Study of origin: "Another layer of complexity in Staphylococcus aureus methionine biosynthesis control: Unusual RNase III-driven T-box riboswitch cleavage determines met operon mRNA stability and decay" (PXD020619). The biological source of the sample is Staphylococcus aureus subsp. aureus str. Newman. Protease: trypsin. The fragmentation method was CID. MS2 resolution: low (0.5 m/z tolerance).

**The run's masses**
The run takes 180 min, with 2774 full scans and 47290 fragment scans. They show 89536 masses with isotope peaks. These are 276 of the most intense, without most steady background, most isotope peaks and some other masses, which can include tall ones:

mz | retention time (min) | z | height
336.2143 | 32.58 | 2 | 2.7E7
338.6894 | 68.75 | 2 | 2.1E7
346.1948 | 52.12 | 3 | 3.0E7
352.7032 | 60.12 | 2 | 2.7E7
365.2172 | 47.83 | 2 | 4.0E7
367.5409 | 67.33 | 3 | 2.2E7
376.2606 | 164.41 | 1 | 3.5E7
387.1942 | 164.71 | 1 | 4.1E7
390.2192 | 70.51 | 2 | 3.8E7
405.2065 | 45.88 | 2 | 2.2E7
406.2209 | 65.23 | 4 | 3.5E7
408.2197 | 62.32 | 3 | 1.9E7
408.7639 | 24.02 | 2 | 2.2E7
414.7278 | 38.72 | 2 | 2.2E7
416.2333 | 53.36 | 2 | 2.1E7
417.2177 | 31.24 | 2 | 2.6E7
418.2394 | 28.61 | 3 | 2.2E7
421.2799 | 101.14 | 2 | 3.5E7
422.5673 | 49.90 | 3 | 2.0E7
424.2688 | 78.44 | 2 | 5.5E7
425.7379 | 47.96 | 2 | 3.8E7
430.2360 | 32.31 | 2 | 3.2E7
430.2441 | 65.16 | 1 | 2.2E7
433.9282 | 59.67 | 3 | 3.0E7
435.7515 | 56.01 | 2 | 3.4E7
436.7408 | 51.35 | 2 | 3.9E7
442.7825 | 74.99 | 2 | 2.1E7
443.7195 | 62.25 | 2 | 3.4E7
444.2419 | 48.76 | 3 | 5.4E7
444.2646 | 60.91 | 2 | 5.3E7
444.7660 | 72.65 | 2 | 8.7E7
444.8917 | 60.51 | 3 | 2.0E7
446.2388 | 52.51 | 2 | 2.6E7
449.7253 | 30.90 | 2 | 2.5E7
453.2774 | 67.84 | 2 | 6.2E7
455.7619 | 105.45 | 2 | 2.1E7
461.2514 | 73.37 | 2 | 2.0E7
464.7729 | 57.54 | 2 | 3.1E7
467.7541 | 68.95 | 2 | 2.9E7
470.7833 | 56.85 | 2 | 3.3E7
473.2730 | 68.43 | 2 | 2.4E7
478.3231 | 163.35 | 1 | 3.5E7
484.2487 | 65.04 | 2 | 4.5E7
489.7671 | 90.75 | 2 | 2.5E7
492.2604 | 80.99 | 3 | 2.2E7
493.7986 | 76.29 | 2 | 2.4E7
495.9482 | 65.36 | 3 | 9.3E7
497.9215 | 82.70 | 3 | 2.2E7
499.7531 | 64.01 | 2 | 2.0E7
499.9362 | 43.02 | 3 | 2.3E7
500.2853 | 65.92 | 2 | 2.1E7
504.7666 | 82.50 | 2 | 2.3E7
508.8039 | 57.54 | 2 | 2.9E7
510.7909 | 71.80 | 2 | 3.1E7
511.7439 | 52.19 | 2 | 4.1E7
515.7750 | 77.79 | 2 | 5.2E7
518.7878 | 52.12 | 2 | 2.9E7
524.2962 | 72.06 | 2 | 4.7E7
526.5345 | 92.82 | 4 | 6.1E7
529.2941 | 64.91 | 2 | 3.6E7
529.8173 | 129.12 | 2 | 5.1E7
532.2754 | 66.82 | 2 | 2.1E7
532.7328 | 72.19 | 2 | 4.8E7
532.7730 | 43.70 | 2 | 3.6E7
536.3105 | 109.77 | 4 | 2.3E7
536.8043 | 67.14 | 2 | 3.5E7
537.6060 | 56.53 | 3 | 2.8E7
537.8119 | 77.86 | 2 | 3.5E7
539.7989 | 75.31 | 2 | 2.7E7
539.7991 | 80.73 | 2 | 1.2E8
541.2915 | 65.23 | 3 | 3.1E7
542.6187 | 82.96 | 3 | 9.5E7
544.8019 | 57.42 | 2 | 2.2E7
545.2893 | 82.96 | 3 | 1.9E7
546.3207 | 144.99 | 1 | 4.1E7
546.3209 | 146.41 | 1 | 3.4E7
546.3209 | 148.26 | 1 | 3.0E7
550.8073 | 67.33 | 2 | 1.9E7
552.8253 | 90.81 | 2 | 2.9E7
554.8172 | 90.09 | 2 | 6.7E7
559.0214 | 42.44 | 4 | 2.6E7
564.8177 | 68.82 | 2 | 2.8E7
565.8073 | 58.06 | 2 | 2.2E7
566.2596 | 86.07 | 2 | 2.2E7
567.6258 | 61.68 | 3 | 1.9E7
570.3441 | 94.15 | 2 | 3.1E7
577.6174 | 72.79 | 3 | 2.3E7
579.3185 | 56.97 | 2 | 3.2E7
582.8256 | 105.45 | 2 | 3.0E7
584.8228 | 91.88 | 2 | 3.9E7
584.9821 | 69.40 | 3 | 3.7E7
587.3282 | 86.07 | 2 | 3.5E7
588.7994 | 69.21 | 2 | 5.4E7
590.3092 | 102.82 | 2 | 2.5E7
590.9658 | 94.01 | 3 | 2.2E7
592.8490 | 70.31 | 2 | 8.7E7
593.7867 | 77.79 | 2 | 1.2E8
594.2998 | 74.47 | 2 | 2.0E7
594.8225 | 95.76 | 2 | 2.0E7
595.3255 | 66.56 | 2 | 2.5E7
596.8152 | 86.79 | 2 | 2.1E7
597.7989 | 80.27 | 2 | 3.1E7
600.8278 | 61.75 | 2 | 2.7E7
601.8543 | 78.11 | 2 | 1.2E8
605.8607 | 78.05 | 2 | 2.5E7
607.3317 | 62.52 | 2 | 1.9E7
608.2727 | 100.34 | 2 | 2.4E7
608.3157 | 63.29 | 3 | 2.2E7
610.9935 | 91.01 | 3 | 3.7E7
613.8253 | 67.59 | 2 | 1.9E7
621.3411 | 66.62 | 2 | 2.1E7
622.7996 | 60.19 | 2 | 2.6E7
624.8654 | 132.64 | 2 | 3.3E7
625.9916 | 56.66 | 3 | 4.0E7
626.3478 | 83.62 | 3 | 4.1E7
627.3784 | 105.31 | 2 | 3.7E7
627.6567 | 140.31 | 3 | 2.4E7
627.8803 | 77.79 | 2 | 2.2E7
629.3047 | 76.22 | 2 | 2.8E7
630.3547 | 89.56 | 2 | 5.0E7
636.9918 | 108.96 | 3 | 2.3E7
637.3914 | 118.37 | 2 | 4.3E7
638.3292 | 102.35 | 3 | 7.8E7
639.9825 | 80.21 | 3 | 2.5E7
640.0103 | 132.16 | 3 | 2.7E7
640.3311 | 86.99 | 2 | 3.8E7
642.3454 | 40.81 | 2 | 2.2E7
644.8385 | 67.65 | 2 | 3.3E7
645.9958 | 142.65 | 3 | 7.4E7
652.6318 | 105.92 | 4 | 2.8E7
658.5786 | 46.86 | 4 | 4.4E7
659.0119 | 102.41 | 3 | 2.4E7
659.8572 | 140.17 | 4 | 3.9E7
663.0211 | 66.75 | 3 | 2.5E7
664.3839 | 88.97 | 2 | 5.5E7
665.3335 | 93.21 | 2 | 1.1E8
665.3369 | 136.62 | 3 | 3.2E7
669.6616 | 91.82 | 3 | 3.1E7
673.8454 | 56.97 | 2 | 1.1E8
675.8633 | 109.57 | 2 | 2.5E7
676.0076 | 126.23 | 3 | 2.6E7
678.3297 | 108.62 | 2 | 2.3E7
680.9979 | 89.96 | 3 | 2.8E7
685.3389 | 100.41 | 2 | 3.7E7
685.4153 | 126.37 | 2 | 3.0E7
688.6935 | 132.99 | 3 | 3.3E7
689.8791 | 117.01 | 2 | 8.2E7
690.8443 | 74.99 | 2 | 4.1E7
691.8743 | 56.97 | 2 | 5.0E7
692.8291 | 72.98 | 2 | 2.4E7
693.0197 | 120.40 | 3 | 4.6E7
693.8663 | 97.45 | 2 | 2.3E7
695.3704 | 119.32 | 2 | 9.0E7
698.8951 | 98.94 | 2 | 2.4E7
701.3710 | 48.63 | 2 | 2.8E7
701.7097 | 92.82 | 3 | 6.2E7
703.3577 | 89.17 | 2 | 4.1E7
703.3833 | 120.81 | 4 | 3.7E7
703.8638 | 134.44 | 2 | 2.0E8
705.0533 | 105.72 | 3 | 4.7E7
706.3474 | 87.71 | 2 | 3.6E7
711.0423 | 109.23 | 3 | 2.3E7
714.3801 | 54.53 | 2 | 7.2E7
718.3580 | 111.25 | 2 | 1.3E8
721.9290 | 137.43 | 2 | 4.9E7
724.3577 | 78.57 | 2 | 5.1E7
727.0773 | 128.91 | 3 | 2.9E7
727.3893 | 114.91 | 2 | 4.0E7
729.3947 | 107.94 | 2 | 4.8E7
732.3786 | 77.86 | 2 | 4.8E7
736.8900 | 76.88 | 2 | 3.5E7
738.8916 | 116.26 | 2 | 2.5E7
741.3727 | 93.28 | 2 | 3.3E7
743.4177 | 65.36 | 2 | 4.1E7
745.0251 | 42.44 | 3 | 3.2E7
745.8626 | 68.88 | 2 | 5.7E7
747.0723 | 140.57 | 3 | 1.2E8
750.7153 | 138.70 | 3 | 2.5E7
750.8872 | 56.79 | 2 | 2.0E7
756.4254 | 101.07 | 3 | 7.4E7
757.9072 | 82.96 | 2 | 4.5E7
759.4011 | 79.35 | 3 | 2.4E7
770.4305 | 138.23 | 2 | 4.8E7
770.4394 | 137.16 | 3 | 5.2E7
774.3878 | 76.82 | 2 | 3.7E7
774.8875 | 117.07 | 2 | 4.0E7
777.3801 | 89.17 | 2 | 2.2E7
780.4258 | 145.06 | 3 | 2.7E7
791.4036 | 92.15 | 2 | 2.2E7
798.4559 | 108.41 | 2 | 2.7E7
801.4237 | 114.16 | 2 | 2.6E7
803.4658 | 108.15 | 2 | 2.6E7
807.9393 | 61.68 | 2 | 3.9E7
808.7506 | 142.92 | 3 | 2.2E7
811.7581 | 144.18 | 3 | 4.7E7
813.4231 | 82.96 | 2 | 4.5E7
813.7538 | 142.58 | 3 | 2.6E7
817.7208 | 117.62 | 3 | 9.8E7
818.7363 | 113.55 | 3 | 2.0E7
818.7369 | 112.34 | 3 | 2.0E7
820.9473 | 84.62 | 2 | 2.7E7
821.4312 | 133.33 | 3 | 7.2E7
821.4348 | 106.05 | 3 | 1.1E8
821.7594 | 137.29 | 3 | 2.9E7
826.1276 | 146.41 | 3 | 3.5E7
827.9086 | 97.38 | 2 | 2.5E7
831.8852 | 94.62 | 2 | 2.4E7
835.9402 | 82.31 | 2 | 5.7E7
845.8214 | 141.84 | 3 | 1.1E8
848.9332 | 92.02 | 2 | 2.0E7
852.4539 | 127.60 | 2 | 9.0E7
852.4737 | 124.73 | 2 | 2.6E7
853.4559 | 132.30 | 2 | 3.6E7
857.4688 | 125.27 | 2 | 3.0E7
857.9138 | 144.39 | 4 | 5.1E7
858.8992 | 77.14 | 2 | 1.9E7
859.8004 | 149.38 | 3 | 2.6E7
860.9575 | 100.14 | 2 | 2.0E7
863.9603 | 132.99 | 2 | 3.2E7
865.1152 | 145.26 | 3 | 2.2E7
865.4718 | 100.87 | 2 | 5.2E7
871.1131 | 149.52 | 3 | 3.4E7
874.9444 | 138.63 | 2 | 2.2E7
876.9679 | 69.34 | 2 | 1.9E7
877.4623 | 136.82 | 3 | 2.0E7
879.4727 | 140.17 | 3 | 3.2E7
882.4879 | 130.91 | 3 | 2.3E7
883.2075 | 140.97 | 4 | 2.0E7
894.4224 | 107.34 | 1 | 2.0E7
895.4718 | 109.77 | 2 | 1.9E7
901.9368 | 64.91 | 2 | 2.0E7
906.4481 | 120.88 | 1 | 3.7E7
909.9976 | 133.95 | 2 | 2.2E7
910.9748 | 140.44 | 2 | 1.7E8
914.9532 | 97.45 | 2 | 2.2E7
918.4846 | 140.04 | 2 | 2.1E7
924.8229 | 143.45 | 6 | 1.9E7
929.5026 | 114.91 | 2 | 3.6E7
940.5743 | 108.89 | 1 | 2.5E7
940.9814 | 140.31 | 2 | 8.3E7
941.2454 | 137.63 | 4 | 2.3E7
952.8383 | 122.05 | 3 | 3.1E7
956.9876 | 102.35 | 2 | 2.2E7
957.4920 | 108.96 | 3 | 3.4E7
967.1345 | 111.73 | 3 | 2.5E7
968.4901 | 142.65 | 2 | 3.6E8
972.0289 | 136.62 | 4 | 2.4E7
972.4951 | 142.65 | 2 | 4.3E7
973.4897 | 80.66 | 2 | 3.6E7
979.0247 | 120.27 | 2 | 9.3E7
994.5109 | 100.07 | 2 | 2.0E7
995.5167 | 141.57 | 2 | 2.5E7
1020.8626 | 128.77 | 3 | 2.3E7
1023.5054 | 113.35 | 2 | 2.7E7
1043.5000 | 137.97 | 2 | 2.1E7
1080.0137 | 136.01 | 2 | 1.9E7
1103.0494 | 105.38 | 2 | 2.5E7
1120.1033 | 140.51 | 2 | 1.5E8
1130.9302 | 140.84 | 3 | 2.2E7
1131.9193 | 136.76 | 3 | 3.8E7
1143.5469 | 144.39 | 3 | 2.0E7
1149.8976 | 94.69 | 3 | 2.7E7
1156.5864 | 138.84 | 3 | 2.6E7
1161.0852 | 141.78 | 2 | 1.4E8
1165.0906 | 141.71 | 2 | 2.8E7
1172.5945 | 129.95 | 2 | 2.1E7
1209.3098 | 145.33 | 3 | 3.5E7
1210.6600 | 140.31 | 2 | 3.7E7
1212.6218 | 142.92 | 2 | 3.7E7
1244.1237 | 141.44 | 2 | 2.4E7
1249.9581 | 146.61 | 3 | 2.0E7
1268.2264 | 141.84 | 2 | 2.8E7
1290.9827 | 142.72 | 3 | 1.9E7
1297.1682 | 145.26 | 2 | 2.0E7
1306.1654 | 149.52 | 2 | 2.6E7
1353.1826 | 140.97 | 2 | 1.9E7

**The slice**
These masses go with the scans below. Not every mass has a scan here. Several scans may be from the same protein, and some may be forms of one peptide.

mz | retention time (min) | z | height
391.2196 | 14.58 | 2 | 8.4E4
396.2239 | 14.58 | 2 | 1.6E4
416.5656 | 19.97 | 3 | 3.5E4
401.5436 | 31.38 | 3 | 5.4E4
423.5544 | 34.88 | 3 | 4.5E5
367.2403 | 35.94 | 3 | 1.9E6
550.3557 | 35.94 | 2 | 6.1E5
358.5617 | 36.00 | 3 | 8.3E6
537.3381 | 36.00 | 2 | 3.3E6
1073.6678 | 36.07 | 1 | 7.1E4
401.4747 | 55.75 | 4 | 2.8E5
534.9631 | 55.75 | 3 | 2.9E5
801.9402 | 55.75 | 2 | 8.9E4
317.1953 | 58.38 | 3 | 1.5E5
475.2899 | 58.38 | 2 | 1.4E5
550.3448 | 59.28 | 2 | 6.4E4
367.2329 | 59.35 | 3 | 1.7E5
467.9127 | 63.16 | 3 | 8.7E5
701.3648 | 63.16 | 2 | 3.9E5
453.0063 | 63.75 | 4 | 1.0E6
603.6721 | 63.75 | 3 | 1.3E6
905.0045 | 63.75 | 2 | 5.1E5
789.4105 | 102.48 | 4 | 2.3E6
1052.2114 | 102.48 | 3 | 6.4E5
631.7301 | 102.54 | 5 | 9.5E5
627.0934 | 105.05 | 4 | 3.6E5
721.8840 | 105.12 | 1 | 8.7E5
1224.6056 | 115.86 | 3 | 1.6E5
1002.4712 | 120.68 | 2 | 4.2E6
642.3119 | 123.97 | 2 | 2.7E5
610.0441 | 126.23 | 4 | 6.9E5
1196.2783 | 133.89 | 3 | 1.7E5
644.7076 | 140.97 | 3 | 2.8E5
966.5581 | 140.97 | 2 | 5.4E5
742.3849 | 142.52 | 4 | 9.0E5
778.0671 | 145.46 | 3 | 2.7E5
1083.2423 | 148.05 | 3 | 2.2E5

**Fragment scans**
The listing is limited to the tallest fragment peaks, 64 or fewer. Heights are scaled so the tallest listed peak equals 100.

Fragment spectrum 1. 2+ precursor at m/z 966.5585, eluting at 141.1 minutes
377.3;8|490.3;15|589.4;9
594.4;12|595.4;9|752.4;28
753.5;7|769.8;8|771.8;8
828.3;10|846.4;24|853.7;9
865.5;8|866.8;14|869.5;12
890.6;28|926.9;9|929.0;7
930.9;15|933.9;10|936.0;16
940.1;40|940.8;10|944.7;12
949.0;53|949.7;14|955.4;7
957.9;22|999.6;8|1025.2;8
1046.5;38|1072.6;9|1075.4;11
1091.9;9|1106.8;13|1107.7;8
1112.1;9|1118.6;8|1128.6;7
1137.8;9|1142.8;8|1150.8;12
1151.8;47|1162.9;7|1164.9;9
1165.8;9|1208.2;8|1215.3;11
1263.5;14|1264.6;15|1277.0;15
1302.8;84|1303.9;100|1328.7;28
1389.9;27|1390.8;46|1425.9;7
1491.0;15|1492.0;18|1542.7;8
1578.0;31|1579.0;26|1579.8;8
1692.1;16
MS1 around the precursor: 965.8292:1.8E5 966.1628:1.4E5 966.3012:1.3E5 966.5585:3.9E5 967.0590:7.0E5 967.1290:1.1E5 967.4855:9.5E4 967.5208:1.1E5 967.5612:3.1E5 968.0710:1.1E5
Peak identities:
1302.8  y(11)
1578.0  y(14)
752.4  y(6)
1389.9  y(12)
1579.0  y(14) 13C
846.4  y(15)(2+)
957.9  precursor-H2O(2+)
490.3  y(4)
1491.0  y(13)
1106.8  y(9)
589.4  y(5)
865.5  y(7)
1107.7  y(9) 13C
377.3  y(3)
753.5  y(6) 13C
1425.9  b(13)-NH3
1162.9  b(11)-H2O
Ranked matches:
- QIISTSPVQIIYVLTEK - 0.99
Protein: HTH hxlR-type domain-containing protein (NWMN_2027, A0A0H3K9R2)

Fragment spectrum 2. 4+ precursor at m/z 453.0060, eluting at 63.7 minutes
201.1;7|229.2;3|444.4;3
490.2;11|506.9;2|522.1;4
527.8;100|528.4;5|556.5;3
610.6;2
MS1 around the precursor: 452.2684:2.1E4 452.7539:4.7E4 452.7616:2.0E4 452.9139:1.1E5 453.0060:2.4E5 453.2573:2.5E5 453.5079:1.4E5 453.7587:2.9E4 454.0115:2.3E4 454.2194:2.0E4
Peak identities:
527.8  y(13)(3+)
490.2  y(12)(3+)
201.1  a(2)
556.5  b(9)(2+)
Ranked matches:
- DIINHLNYKQPQVVK - 0.90
Protein: Transcriptional regulator SarA (sarA, A6QES8)

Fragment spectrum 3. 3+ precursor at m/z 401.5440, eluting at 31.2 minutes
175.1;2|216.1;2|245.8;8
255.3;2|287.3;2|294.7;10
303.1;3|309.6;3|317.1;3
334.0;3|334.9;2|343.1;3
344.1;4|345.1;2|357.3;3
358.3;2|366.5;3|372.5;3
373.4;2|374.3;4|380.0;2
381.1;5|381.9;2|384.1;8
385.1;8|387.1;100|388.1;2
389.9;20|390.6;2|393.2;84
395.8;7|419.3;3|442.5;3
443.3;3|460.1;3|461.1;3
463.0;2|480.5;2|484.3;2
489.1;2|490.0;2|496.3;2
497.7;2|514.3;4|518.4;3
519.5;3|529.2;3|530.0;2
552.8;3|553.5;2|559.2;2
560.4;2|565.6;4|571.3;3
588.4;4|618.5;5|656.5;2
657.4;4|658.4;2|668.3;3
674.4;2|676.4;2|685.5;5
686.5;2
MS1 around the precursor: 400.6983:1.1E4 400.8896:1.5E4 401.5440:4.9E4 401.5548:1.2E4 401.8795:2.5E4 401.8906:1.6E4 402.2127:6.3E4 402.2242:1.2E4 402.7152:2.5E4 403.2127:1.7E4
Peak identities: none
Ranked matches: no confident match

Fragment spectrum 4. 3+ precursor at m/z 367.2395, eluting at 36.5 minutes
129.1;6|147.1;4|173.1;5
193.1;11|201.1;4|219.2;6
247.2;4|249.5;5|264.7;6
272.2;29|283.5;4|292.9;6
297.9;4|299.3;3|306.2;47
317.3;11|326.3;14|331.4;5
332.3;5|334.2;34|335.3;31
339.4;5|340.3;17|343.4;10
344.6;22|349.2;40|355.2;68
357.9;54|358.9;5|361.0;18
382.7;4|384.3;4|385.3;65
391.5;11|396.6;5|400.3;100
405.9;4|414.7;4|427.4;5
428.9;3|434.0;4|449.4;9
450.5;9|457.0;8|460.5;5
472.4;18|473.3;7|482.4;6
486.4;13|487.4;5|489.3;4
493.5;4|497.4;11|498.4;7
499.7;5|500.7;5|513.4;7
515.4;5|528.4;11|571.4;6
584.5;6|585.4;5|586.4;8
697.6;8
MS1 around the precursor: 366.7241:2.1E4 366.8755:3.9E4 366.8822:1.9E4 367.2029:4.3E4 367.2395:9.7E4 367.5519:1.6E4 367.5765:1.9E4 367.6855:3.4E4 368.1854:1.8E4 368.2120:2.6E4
Peak identities:
385.3  y(3)
357.9  y(6)(2+)
306.2  b(8)(3+)
272.2  y(2)
193.1  y(3)(2+)
497.4  b(4)-H2O
449.4  b(8)-H2O(2+)
482.4  y(8)(2+)
515.4  b(4)
Ranked matches:
- K(+8.01)K(+8.01)IESLLSR(+10.01) - 0.90
Protein: Transcriptional regulator SarA (sarA, A6QES8)

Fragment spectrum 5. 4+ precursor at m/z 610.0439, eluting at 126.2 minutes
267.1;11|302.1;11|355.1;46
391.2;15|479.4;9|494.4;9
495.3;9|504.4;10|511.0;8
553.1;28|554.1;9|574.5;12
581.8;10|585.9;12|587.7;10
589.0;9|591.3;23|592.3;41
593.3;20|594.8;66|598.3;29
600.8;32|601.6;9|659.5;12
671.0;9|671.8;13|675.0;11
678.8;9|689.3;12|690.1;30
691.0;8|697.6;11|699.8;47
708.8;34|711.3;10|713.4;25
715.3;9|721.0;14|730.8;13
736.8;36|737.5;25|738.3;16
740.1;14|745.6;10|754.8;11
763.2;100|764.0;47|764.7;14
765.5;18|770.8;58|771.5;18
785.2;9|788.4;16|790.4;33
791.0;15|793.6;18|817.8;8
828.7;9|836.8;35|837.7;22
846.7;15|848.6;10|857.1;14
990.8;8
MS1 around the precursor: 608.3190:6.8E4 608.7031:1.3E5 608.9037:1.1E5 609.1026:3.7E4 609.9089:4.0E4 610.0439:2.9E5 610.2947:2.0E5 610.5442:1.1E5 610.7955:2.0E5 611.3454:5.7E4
Peak identities: none
Ranked matches: unknown

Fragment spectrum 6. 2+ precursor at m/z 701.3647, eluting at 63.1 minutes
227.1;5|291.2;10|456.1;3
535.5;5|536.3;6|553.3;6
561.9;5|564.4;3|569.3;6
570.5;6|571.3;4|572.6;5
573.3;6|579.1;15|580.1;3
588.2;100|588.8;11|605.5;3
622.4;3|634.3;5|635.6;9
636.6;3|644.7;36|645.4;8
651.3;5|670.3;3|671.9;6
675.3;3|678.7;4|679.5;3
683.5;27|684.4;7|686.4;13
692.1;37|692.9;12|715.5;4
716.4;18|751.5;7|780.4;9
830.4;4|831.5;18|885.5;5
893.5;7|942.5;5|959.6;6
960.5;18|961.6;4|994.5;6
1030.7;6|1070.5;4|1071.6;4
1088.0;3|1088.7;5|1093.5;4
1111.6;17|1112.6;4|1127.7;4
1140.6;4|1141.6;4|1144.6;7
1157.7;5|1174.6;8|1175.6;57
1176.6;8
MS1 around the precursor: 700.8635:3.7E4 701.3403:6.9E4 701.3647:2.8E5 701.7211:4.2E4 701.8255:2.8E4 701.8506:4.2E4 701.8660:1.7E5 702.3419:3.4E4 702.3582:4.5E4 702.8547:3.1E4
Peak identities:
588.2  y(9)(2+)
1175.6  y(9)
692.1  precursor-H2O(2+)
644.7  y(10)(2+)
831.5  y(6)
716.4  y(5)
960.5  y(7)
1111.6  b(9)
686.4  b(6)
291.2  y(2)
1176.6  y(9) 13C
1157.7  y(9)-H2O
1088.7  y(8)
942.5  y(7)-H2O
227.1  b(2)
1112.6  b(9) 13C
961.6  y(7) 13C
1071.6  y(8)-NH3
1093.5  b(9)-H2O
1070.5  y(8)-H2O
571.3  b(5)
Ranked matches:
- ILSQEDYFDK(+8.01)K(+8.01) - 0.99
Protein: Transcriptional regulator SarA (sarA, A6QES8)

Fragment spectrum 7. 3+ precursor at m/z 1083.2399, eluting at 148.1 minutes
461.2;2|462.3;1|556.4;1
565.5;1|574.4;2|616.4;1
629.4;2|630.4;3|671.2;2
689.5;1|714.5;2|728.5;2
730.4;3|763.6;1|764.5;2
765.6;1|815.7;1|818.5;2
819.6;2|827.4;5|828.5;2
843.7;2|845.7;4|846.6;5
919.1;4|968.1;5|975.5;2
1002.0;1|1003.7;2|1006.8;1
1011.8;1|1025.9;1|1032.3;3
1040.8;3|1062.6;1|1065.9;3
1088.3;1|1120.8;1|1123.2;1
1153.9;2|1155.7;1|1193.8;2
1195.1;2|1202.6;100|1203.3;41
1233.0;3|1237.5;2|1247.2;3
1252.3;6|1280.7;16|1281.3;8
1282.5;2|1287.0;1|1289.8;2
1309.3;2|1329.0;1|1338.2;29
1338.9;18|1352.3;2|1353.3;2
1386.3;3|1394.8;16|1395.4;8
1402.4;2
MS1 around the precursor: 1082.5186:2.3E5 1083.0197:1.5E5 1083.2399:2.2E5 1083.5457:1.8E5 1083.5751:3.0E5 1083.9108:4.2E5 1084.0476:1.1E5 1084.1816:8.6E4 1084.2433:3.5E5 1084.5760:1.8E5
Peak identities:
1202.6  y(20)(2+)
1203.3  b(21)(2+)
1280.7  b(12)-H2O or y(22)(2+)
827.4  b(8)-H2O
919.1  y(15)(2+)
845.7  b(8)
730.4  y(6)
1032.3  y(17)(2+)
574.4  b(5)
843.7  y(7)
629.4  y(5)
828.5  b(8)-H2O 13C
Ranked matches:
- SEMLLDGVPNELINTWLDK(+8.01)DIITPFSIR(+10.01) - 0.90
Protein: Uncharacterized protein (NWMN_0767, A0A0H3KBM5)

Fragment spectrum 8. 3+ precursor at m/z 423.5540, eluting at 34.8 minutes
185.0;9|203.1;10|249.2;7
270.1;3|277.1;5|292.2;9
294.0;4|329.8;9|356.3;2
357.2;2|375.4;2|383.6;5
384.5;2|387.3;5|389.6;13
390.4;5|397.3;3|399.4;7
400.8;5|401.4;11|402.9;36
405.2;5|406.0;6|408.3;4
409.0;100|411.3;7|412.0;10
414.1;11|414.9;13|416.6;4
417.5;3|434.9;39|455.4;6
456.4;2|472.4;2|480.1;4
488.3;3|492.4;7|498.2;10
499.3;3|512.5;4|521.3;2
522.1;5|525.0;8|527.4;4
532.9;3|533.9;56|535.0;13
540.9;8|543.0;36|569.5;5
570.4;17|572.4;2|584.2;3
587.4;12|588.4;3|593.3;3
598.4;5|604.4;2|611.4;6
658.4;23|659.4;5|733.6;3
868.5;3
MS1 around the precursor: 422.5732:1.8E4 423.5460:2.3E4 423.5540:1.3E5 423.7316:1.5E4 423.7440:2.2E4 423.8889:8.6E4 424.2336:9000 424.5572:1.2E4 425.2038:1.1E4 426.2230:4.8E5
Peak identities: none
Ranked matches: no confident match

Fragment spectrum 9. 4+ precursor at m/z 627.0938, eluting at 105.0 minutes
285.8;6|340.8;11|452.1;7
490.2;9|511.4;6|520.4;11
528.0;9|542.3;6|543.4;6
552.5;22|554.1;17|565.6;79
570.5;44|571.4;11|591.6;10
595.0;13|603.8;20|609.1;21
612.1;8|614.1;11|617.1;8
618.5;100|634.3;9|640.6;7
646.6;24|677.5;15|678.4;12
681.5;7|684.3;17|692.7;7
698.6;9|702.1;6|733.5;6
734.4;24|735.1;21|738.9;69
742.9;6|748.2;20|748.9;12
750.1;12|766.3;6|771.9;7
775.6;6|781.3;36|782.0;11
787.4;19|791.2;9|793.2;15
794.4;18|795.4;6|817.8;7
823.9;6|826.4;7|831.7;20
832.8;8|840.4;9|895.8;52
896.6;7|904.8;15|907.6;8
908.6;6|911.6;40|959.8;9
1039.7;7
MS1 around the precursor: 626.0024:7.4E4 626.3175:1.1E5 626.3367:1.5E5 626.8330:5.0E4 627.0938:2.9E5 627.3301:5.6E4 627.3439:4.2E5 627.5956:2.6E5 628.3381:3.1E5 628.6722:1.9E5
Peak identities:
565.6  y(14)(3+)
738.9  y(18)(3+)
570.5  y(5)
734.4  y(12)(2+)
552.5  y(9)(2+) or y(5)-H2O
609.1  y(10)(2+)
603.8  y(15)(3+) or b(14)(3+)
794.4  b(6)-H2O
684.3  y(17)(3+)
677.5  y(11)(2+)
904.8  b(14)(2+) or y(15)(2+)
750.1  b(12)-H2O(2+)
571.4  y(5) 13C
840.4  b(13)(2+)
791.2  y(13)(2+)
698.6  y(6)
528.0  y(13)(3+)
490.2  y(12)(3+)
907.6  b(7)-H2O
826.4  y(7)
452.1  y(11)(3+)
702.1  b(11)(2+)
Ranked matches:
- EYYLKDIINHLNYKQPQVVK - 0.99
Protein: Transcriptional regulator SarA (sarA, A6QES8)

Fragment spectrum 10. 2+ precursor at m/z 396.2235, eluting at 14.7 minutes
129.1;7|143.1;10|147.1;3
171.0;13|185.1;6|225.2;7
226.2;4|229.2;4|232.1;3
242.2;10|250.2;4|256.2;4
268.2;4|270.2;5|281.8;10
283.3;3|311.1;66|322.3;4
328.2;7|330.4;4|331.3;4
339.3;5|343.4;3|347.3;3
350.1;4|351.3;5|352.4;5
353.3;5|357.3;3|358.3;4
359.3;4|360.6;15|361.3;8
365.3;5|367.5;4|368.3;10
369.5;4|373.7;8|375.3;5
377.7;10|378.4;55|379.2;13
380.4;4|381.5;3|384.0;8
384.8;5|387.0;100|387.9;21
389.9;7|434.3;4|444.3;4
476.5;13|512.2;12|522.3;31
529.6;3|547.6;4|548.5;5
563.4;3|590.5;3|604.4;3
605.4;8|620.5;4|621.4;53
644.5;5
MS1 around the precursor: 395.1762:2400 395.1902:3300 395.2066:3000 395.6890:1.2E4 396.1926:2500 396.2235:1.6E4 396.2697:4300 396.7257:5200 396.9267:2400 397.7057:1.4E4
Peak identities:
387.0  precursor-H2O(2+)
311.1  y(5)(2+)
621.4  y(5)
522.3  y(4)
171.0  b(2)
143.1  a(2)
242.2  a(3)
185.1  y(1)
270.2  b(3)
256.2  y(2)
Ranked matches:
- AVVEHAR(+10.01) - 0.95
Protein: Acetyltransferase, GNAT family protein (NWMN_2419, A0A0H3KAG0)

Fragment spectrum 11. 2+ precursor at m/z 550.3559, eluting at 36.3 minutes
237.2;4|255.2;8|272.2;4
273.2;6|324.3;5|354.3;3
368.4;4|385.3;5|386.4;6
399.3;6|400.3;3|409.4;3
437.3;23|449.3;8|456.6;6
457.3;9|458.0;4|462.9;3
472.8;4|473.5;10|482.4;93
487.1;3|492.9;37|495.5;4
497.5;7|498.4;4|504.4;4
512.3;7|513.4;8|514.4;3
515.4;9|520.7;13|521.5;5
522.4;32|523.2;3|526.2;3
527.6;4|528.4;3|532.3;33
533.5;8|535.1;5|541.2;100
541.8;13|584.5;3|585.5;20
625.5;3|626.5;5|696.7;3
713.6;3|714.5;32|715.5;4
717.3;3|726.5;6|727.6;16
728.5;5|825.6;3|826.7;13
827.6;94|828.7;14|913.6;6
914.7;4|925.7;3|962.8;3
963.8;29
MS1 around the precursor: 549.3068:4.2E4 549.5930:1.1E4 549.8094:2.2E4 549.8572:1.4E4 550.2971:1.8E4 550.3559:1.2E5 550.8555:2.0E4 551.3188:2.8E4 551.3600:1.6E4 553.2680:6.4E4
The same neutral mass as scan 4, at another charge and at about the same time. The peaks in common include that scan's b(4), y(2), y(3) and y(8)(2+).
Peak identities:
541.2  precursor-H2O(2+)
827.6  y(7)
482.4  y(8)(2+)
714.5  y(6)
963.8  y(8)
585.5  y(5)
828.7  b(7)
473.5  y(8)-H2O(2+)
515.4  b(4)
497.5  b(4)-H2O
273.2  b(2)
386.4  b(3)
385.3  y(3)
368.4  b(3)-H2O
272.2  y(2)
584.5  b(5)-H2O
Ranked matches:
- K(+8.01)K(+8.01)IESLLSR(+10.01) - 0.99
Protein: Transcriptional regulator SarA (sarA, A6QES8)

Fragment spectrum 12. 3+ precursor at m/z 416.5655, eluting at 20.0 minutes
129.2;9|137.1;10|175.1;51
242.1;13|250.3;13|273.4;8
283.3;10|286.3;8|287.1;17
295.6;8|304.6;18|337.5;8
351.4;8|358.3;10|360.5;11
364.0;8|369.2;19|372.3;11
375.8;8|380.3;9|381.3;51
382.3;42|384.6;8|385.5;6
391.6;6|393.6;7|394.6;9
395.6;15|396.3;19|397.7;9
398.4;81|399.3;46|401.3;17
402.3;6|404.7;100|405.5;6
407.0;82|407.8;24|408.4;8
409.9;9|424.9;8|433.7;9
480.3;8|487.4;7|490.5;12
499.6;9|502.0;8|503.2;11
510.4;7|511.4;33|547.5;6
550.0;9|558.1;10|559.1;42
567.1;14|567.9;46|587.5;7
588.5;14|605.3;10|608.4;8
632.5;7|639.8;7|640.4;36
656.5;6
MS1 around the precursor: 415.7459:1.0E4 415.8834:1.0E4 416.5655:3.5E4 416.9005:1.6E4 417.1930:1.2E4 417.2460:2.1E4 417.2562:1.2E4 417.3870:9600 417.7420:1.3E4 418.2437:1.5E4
Peak identities:
567.9  y(9)(2+)
640.4  y(5)
511.4  y(4)
369.2  b(6)(2+)
250.3  b(2)
283.3  y(2)
137.1  y(1)-H2O
433.7  b(7)(2+)
424.9  b(7)-H2O(2+)
480.3  b(4)
351.4  a(3)
608.4  b(5)
547.5  b(9)(2+)
Ranked matches:
- LK(+8.01)ETQEEVQK(+8.01) - 0.99
Protein: ATP synthase subunit b (atpF, A6QIV1)

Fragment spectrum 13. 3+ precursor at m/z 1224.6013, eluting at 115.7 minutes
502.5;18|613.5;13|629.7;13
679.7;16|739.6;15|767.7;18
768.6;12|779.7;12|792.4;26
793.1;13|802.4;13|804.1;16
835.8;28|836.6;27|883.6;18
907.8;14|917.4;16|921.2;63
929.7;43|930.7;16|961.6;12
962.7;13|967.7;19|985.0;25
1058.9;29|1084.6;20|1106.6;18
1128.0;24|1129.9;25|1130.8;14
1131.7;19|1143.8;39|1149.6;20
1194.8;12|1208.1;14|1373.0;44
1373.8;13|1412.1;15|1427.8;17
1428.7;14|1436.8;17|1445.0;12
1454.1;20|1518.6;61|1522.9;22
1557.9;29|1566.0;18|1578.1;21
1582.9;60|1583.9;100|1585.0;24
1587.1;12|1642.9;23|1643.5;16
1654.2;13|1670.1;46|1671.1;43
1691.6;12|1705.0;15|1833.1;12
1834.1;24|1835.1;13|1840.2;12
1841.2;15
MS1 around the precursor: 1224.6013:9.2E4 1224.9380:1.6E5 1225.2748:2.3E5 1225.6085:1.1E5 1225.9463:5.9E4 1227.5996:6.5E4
Peak identities:
1582.9  y(13)
1670.1  y(14)
1671.1  y(14) 13C
929.7  b(8)
1058.9  y(18)(2+)
835.8  y(14)(2+)
792.4  y(13)(2+)
1129.9  y(9)
767.7  y(6)
502.5  y(4)
1566.0  y(13)-NH3
930.7  b(8) 13C
917.4  b(16)(2+)
1841.2  y(16) 13C
1130.8  y(9) 13C
1840.2  y(16)
1833.1  b(16)
Ranked matches:
- NIESGHYQPTTTQVFEGLSPENLYQAHQLLEK - 0.90
Protein: Zinc-type alcohol dehydrogenase-like protein (NWMN_2090, A0A0H3K9W7)

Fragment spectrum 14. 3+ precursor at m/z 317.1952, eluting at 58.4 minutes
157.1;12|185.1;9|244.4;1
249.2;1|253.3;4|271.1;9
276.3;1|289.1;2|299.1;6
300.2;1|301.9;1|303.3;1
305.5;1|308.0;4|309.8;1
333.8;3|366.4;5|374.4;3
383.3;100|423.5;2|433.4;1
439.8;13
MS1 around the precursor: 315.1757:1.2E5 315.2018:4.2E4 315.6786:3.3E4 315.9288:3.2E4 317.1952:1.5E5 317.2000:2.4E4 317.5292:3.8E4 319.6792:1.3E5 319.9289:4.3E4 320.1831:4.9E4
Peak identities:
383.3  y(6)(2+)
439.8  y(7)(2+)
157.1  a(2)
185.1  b(2)
374.4  y(6)-H2O(2+)
333.8  y(5)(2+)
Ranked matches:
- ALVDKYLK - 0.99
Protein: ATP synthase subunit b (atpF, A6QIV1)

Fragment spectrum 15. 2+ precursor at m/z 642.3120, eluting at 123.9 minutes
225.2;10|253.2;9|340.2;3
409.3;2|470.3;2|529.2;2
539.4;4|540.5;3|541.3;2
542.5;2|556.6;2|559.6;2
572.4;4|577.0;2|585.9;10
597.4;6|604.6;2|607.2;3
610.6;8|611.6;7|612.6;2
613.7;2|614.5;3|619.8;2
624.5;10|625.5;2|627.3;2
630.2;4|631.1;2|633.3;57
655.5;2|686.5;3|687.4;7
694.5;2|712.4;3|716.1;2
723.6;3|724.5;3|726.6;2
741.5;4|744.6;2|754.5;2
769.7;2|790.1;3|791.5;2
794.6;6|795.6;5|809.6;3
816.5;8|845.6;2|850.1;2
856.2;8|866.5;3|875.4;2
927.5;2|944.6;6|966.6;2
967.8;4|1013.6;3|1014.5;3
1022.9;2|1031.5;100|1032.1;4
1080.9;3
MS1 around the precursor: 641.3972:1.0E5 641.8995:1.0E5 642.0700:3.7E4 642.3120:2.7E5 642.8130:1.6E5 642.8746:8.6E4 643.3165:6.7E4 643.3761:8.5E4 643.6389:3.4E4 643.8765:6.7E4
Peak identities:
1031.5  y(8)
633.3  precursor-H2O(2+)
225.2  a(2)
253.2  b(2)
816.5  y(6)
687.4  y(5)
597.4  b(5)
944.6  y(7)
572.4  y(4)
1014.5  y(8)-NH3
1013.6  y(8)-H2O
712.4  b(6)
340.2  b(3)
875.4  b(7)
409.3  y(3)
694.5  b(6)-H2O
Ranked matches:
- (+26.02)-ILSQEDYFDK - 0.60
Protein: Transcriptional regulator SarA (sarA, A6QES8), if the peptide is right

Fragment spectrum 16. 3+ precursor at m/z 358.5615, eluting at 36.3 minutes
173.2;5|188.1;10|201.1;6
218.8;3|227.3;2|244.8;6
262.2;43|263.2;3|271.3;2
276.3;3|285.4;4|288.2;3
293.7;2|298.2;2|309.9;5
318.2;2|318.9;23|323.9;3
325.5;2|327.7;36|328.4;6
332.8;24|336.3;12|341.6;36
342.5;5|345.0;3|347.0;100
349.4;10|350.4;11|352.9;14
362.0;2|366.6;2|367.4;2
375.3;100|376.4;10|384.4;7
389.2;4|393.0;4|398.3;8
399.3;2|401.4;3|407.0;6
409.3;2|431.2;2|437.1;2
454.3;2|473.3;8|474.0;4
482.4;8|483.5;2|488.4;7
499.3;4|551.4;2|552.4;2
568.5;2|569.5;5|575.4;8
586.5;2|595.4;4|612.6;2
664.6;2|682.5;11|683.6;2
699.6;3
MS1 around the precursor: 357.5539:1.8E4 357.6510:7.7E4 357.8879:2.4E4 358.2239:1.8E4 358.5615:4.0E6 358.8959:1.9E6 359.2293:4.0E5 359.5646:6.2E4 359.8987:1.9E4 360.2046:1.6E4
Peak identities:
375.3  y(3)
262.2  y(2)
350.4  b(6)(2+)
376.4  y(3) 13C
188.1  y(3)(2+)
482.4  b(4)-NH3
473.3  y(8)(2+)
575.4  y(5)
488.4  y(4)
244.8  y(4)(2+)
407.0  b(7)(2+)
499.3  b(4)
699.6  b(6)
586.5  b(5)
483.5  b(4)-NH3 13C
Ranked matches:
- KKIESLLSR - 0.99
Protein: Transcriptional regulator SarA (sarA, A6QES8)

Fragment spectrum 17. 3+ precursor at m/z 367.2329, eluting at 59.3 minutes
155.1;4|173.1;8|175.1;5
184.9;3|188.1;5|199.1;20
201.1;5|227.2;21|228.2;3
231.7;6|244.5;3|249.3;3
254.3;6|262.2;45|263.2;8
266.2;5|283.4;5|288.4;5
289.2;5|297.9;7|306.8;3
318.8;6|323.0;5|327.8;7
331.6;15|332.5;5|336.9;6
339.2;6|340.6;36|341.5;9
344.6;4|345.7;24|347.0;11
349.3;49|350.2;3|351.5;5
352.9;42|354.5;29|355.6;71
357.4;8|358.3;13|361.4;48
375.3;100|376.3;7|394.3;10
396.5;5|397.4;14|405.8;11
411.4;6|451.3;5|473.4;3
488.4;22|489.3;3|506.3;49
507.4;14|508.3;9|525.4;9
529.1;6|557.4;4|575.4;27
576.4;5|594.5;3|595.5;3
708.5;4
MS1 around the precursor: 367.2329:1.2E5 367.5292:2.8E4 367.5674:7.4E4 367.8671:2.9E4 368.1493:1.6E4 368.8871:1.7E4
Against scan 16, this peptide measures about 26.01 Da heavier. Recurring here: that scan's y(2), y(3), y(4), y(5) and y(8)(2+). Shifted by that mass: scan 16's b(4) to 525.4.
Peak identities:
375.3  y(3)
361.4  precursor-H2O(3+)
262.2  y(2)
352.9  y(6)(2+)
575.4  y(5)
488.4  y(4)
358.3  y(3)-NH3
525.4  b(4)
376.3  y(3) 13C
283.4  b(2)
266.2  b(2)-NH3
175.1  y(1)
576.4  y(5) 13C
155.1  b(1)
306.8  b(5)(2+)
489.3  y(4) 13C
473.4  y(8)(2+)
Ranked matches:
- (+26.02)-KKIESLLSR - 0.90
Protein: Transcriptional regulator SarA (sarA, A6QES8)

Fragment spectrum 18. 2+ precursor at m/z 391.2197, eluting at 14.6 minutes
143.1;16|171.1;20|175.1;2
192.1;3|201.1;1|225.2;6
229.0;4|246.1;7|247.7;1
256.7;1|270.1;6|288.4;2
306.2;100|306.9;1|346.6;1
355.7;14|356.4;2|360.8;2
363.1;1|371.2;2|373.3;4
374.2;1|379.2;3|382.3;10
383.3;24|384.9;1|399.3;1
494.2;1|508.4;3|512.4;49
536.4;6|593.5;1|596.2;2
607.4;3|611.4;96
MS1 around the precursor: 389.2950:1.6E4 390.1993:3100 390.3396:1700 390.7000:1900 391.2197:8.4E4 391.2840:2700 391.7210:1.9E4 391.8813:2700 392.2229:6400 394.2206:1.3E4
Against scan 10, this peptide measures about 10.01 Da lighter. Shared peaks include scan 10's b(2) and b(3). Shifted by that mass, divided by the ion's charge: scan 10's y(2) to 246.1, y(4) to 512.4, y(5) to 611.4, y(5)(2+) to 306.2.
Peak identities:
306.2  y(5)(2+)
611.4  y(5)
512.4  y(4)
383.3  y(3)
171.1  b(2)
143.1  a(2)
355.7  y(6)(2+)
382.3  precursor-H2O(2+)
246.1  y(2)
270.1  b(3)
536.4  b(5)
229.0  y(2)-NH3
508.4  a(5)
607.4  b(6)
Ranked matches:
- AVVEHAR - 0.99
Protein: Acetyltransferase, GNAT family protein (NWMN_2419, A0A0H3KAG0)

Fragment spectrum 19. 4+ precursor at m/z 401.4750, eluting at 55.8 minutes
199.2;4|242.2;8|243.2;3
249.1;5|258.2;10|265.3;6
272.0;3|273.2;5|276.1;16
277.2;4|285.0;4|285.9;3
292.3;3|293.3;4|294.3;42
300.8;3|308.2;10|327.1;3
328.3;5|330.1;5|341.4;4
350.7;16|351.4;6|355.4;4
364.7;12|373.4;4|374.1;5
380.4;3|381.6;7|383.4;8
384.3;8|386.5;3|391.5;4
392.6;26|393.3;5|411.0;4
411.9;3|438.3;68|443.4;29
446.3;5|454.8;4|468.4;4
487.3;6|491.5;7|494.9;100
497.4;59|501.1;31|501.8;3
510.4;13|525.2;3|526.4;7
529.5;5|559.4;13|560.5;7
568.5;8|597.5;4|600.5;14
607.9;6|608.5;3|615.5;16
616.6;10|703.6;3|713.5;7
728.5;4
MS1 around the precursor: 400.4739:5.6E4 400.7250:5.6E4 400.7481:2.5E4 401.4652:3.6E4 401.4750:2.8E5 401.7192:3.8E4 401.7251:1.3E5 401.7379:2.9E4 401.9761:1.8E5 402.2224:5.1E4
Peak identities:
494.9  y(8)(2+)
438.3  y(7)(2+)
497.4  y(12)(3+)
443.4  b(11)(3+)
615.5  b(5)
276.1  y(2)
559.4  y(9)-H2O(2+)
364.7  b(6)(2+)
258.2  y(2)-H2O
308.2  b(5)(2+)
568.5  y(9)(2+)
242.2  b(2)
728.5  b(6)
Ranked matches:
- IKEPFIINEKDEK - 0.99
Protein: DUF5067 domain-containing protein (NWMN_0753, A0A0H3K6U8)

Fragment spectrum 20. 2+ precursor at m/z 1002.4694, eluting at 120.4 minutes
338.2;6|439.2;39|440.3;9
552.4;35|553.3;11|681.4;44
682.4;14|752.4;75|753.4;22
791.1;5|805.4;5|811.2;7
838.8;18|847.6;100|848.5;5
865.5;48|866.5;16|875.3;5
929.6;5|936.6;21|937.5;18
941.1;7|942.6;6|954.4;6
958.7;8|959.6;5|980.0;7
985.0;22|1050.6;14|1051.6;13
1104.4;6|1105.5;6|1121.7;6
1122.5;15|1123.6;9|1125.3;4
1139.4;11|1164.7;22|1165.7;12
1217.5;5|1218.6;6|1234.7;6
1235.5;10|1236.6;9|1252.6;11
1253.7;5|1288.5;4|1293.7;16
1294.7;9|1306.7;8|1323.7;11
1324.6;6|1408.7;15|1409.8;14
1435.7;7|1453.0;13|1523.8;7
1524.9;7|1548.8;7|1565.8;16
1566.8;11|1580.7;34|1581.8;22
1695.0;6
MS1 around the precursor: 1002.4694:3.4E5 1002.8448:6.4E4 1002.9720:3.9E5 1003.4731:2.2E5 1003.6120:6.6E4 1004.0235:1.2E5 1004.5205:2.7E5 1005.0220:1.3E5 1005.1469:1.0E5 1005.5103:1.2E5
Peak identities:
847.6  y(15)(2+)
752.4  y(6)
865.5  y(7)
681.4  y(5)
439.2  y(3)
552.4  y(4)
1580.7  y(14)
753.4  y(6) 13C
1581.8  y(14) 13C
1164.7  y(10)
936.6  y(8)
1293.7  y(11)
1565.8  b(14)
866.5  y(7) 13C
1408.7  y(12)
1122.5  b(10)-NH3
1050.6  y(9)
682.4  y(5) 13C
1409.8  y(12) 13C
1165.7  y(10) 13C
1566.8  b(14) 13C
1323.7  b(12)
553.3  y(4) 13C
1252.6  b(11)
1139.4  b(10)
1235.5  b(11)-NH3
1294.7  y(11) 13C
1123.6  b(10)-NH3 13C
440.3  y(3) 13C
1236.6  b(11)-NH3 13C
1306.7  b(12)-NH3
1435.7  b(13)-NH3
1523.8  y(13)
1524.9  y(13) 13C
1548.8  b(14)-NH3
338.2  y(2)
1234.7  b(11)-H2O
954.4  b(8)
1324.6  b(12) 13C
791.1  y(14)(2+)
1253.7  b(11) 13C
Ranked matches:
- FYIGDDENNALAEITYR - 0.99
Protein: Acetyltransferase, GNAT family protein (NWMN_2419, A0A0H3KAG0)

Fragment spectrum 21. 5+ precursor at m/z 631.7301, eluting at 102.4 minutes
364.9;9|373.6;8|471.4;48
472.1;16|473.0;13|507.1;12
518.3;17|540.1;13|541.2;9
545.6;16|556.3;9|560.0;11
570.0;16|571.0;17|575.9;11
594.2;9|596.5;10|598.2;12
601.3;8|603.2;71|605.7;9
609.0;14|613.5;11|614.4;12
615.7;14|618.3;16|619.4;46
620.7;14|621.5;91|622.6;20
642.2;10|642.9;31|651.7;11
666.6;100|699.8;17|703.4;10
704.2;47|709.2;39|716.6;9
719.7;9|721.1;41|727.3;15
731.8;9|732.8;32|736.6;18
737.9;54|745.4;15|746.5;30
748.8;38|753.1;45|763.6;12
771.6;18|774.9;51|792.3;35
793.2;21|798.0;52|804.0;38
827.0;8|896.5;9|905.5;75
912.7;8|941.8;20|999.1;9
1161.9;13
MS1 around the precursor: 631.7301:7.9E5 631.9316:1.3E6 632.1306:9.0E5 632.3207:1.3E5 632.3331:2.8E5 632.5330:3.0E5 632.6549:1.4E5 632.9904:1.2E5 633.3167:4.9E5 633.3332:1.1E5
Peak identities:
666.6  y(18)(3+)
737.9  y(20)(3+)
471.4  y(8)(2+)
704.2  y(19)(3+)
804.0  y(22)(3+)
642.9  y(17)(3+)
746.5  b(6)
736.6  y(13)(2+)
518.3  b(4)
571.0  y(10)(2+) or b(10)-H2O(2+)
745.4  y(6)
614.4  y(5)-H2O or b(5)-H2O
999.1  y(18)(2+) or b(18)-H2O(2+)
373.6  b(6)(2+) or y(6)(2+)
Ranked matches:
- KQFNNNPTTIAGFHLDTDQAPVLDELKK - 0.90
Protein: Uncharacterized protein (NWMN_1746, A0A0H3KHB9)

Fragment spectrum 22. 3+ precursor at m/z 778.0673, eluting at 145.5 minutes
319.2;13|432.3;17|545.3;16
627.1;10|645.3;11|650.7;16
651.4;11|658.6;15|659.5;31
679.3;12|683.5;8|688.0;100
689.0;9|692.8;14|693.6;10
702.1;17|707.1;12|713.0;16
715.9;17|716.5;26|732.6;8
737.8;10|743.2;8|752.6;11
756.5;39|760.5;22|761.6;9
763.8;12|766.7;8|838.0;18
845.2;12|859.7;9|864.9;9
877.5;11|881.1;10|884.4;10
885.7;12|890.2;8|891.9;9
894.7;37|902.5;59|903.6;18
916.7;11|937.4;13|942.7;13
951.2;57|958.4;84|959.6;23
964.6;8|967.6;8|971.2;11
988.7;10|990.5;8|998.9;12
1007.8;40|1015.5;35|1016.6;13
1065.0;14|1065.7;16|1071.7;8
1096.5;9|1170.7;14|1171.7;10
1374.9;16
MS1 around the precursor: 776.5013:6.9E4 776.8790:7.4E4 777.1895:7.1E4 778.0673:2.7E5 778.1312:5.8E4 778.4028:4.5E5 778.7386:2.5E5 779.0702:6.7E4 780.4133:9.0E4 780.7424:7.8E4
Peak identities:
688.0  y(12)(2+)
958.4  b(8)
902.5  y(8)
951.2  b(16)(2+)
1007.8  b(17)(2+)
756.5  y(7)-NH3
894.7  b(15)(2+)
1015.5  y(9)
659.5  b(11)(2+)
959.6  b(8) 13C
903.6  y(8) 13C
838.0  b(14)(2+)
715.9  b(12)(2+)
432.3  y(4)
1374.9  y(12)
545.3  y(5)
658.6  y(6)
1170.7  b(10)
1065.0  b(18)(2+)
1016.6  y(9) 13C
319.2  y(3)
707.1  b(12)-H2O(2+)
916.7  y(16)(2+)
737.8  y(13)(2+)
1171.7  b(10) 13C
884.4  y(8)-H2O
Ranked matches:
- YLSHPFNVPDFLEDLLIDGK - 0.99
Protein: Transcriptional regulator AraC family protein (NWMN_1413, A0A0H3K897)

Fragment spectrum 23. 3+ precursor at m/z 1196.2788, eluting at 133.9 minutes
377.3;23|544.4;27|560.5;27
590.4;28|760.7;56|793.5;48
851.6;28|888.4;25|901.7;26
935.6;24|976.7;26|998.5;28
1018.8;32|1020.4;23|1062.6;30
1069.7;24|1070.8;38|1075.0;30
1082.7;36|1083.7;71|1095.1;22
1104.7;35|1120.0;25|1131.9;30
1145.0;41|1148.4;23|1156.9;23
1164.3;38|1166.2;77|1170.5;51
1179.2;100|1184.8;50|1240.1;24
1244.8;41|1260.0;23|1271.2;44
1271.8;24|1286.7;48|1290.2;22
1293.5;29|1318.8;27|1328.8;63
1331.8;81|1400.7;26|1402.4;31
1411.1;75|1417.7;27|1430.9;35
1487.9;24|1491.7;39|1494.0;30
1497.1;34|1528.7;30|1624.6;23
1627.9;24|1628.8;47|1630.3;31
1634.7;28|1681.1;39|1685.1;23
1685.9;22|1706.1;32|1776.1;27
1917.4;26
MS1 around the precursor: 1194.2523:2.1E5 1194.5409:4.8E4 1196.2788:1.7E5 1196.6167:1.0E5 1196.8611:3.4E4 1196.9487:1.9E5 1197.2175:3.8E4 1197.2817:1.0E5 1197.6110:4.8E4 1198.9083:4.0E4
Peak identities:
1170.5  y(22)(2+)
1628.8  y(31)(2+)
1018.8  b(20)(2+)
1706.1  b(33)(2+)
1062.6  b(21)(2+)
998.5  y(18)-H2O(2+)
544.4  b(5)
1776.1  y(16)
1400.7  y(27)(2+)
888.4  y(16)(2+)
1120.0  b(22)(2+)
1271.8  y(24)(2+)
1685.1  y(32)(2+)
Ranked matches:
- TNLTNQINSGTTVAGVHTVQSNANTLDQAMNTLR at M+2 - 0.35
- VSIDELFESYDKGELTEVFGSGTAAVISPVGTLR - 0.15
More than one peptide fits the precursor and some of the fragments.
Protein: a variant or close relative of Extracellular matrix-binding protein ebh (ebh_2, A0AAN1ZN29), if the peptide is right

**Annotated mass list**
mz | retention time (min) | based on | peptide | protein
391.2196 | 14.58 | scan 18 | AVVEHAR | Acetyltransferase, GNAT family protein (A0A0H3KAG0)
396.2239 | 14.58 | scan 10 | AVVEHAR(+10.01) | Acetyltransferase, GNAT family protein (A0A0H3KAG0)
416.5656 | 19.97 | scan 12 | LK(+8.01)ETQEEVQK(+8.01) | atpF
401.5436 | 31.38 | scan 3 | unassigned | -
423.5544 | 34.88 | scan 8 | unassigned | -
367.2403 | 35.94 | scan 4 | K(+8.01)K(+8.01)IESLLSR(+10.01) | sarA
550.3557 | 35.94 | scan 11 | K(+8.01)K(+8.01)IESLLSR(+10.01) | sarA
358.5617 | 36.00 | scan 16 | KKIESLLSR | sarA
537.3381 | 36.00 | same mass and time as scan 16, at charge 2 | KKIESLLSR | sarA
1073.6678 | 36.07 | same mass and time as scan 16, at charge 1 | KKIESLLSR | sarA
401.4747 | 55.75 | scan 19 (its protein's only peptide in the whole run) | IKEPFIINEKDEK | DUF5067 domain-containing protein (A0A0H3K6U8) (rests on one peptide)
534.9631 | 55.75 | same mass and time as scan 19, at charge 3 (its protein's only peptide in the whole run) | IKEPFIINEKDEK | DUF5067 domain-containing protein (A0A0H3K6U8) (rests on one peptide)
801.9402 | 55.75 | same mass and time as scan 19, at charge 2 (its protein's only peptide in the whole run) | IKEPFIINEKDEK | DUF5067 domain-containing protein (A0A0H3K6U8) (rests on one peptide)
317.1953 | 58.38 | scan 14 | ALVDKYLK | atpF
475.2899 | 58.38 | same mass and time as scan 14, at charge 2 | ALVDKYLK | atpF
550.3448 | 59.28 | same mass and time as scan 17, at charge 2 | (+26.02)-KKIESLLSR | sarA
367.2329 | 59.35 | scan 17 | (+26.02)-KKIESLLSR | sarA
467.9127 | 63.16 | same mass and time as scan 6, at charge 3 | ILSQEDYFDK(+8.01)K(+8.01) | sarA
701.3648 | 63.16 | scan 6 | ILSQEDYFDK(+8.01)K(+8.01) | sarA
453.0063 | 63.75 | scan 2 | DIINHLNYKQPQVVK | sarA
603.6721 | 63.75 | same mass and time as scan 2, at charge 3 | DIINHLNYKQPQVVK | sarA
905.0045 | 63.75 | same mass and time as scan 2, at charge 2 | DIINHLNYKQPQVVK | sarA
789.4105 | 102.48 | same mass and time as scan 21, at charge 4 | KQFNNNPTTIAGFHLDTDQAPVLDELKK | Uncharacterized protein (A0A0H3KHB9)
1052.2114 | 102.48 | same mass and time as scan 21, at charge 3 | KQFNNNPTTIAGFHLDTDQAPVLDELKK | Uncharacterized protein (A0A0H3KHB9)
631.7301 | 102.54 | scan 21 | KQFNNNPTTIAGFHLDTDQAPVLDELKK | Uncharacterized protein (A0A0H3KHB9)
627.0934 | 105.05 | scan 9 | EYYLKDIINHLNYKQPQVVK | sarA
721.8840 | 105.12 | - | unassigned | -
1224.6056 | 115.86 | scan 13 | NIESGHYQPTTTQVFEGLSPENLYQAHQLLEK | Zinc-type alcohol dehydrogenase-like protein (A0A0H3K9W7)
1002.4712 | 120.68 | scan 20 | FYIGDDENNALAEITYR | Acetyltransferase, GNAT family protein (A0A0H3KAG0)
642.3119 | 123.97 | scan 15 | (+26.02)-ILSQEDYFDK (uncertain) | sarA, if the peptide is right
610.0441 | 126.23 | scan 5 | unassigned | -
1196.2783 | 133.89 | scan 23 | TNLTNQINSGTTVAGVHTVQSNANTLDQAMNTLR at M+2 (only a guess) | a variant or close relative of Extracellular matrix-binding protein ebh (A0AAN1ZN29), if the peptide is right
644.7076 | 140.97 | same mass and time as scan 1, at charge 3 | QIISTSPVQIIYVLTEK | HTH hxlR-type domain-containing protein (A0A0H3K9R2)
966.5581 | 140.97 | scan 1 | QIISTSPVQIIYVLTEK | HTH hxlR-type domain-containing protein (A0A0H3K9R2)
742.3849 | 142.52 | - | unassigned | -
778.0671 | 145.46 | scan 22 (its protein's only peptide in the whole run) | YLSHPFNVPDFLEDLLIDGK | Transcriptional regulator AraC family protein (A0A0H3K897) (rests on one peptide)
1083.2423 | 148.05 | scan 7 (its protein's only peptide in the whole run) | SEMLLDGVPNELINTWLDK(+8.01)DIITPFSIR(+10.01) | Uncharacterized protein (A0A0H3KBM5) (rests on one peptide)

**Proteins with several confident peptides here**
- Scans 2, 4, 6, 9, 11, 16 and 17: 4 peptides of Transcriptional regulator SarA (sarA, A6QES8). These scans cover residues 50-69, 73-83 and 102-110 of its 124 residues. Scan 15 may belong here too.
- Scans 10, 18 and 20: 2 peptides of Acetyltransferase, GNAT family protein (NWMN_2419, A0A0H3KAG0). These scans cover residues 16-32 and 62-68 of its 97 residues.
- Scans 12 and 14: 2 peptides of ATP synthase subunit b (atpF, A6QIV1). These scans cover residues 79-88 and 161-168 of its 173 residues.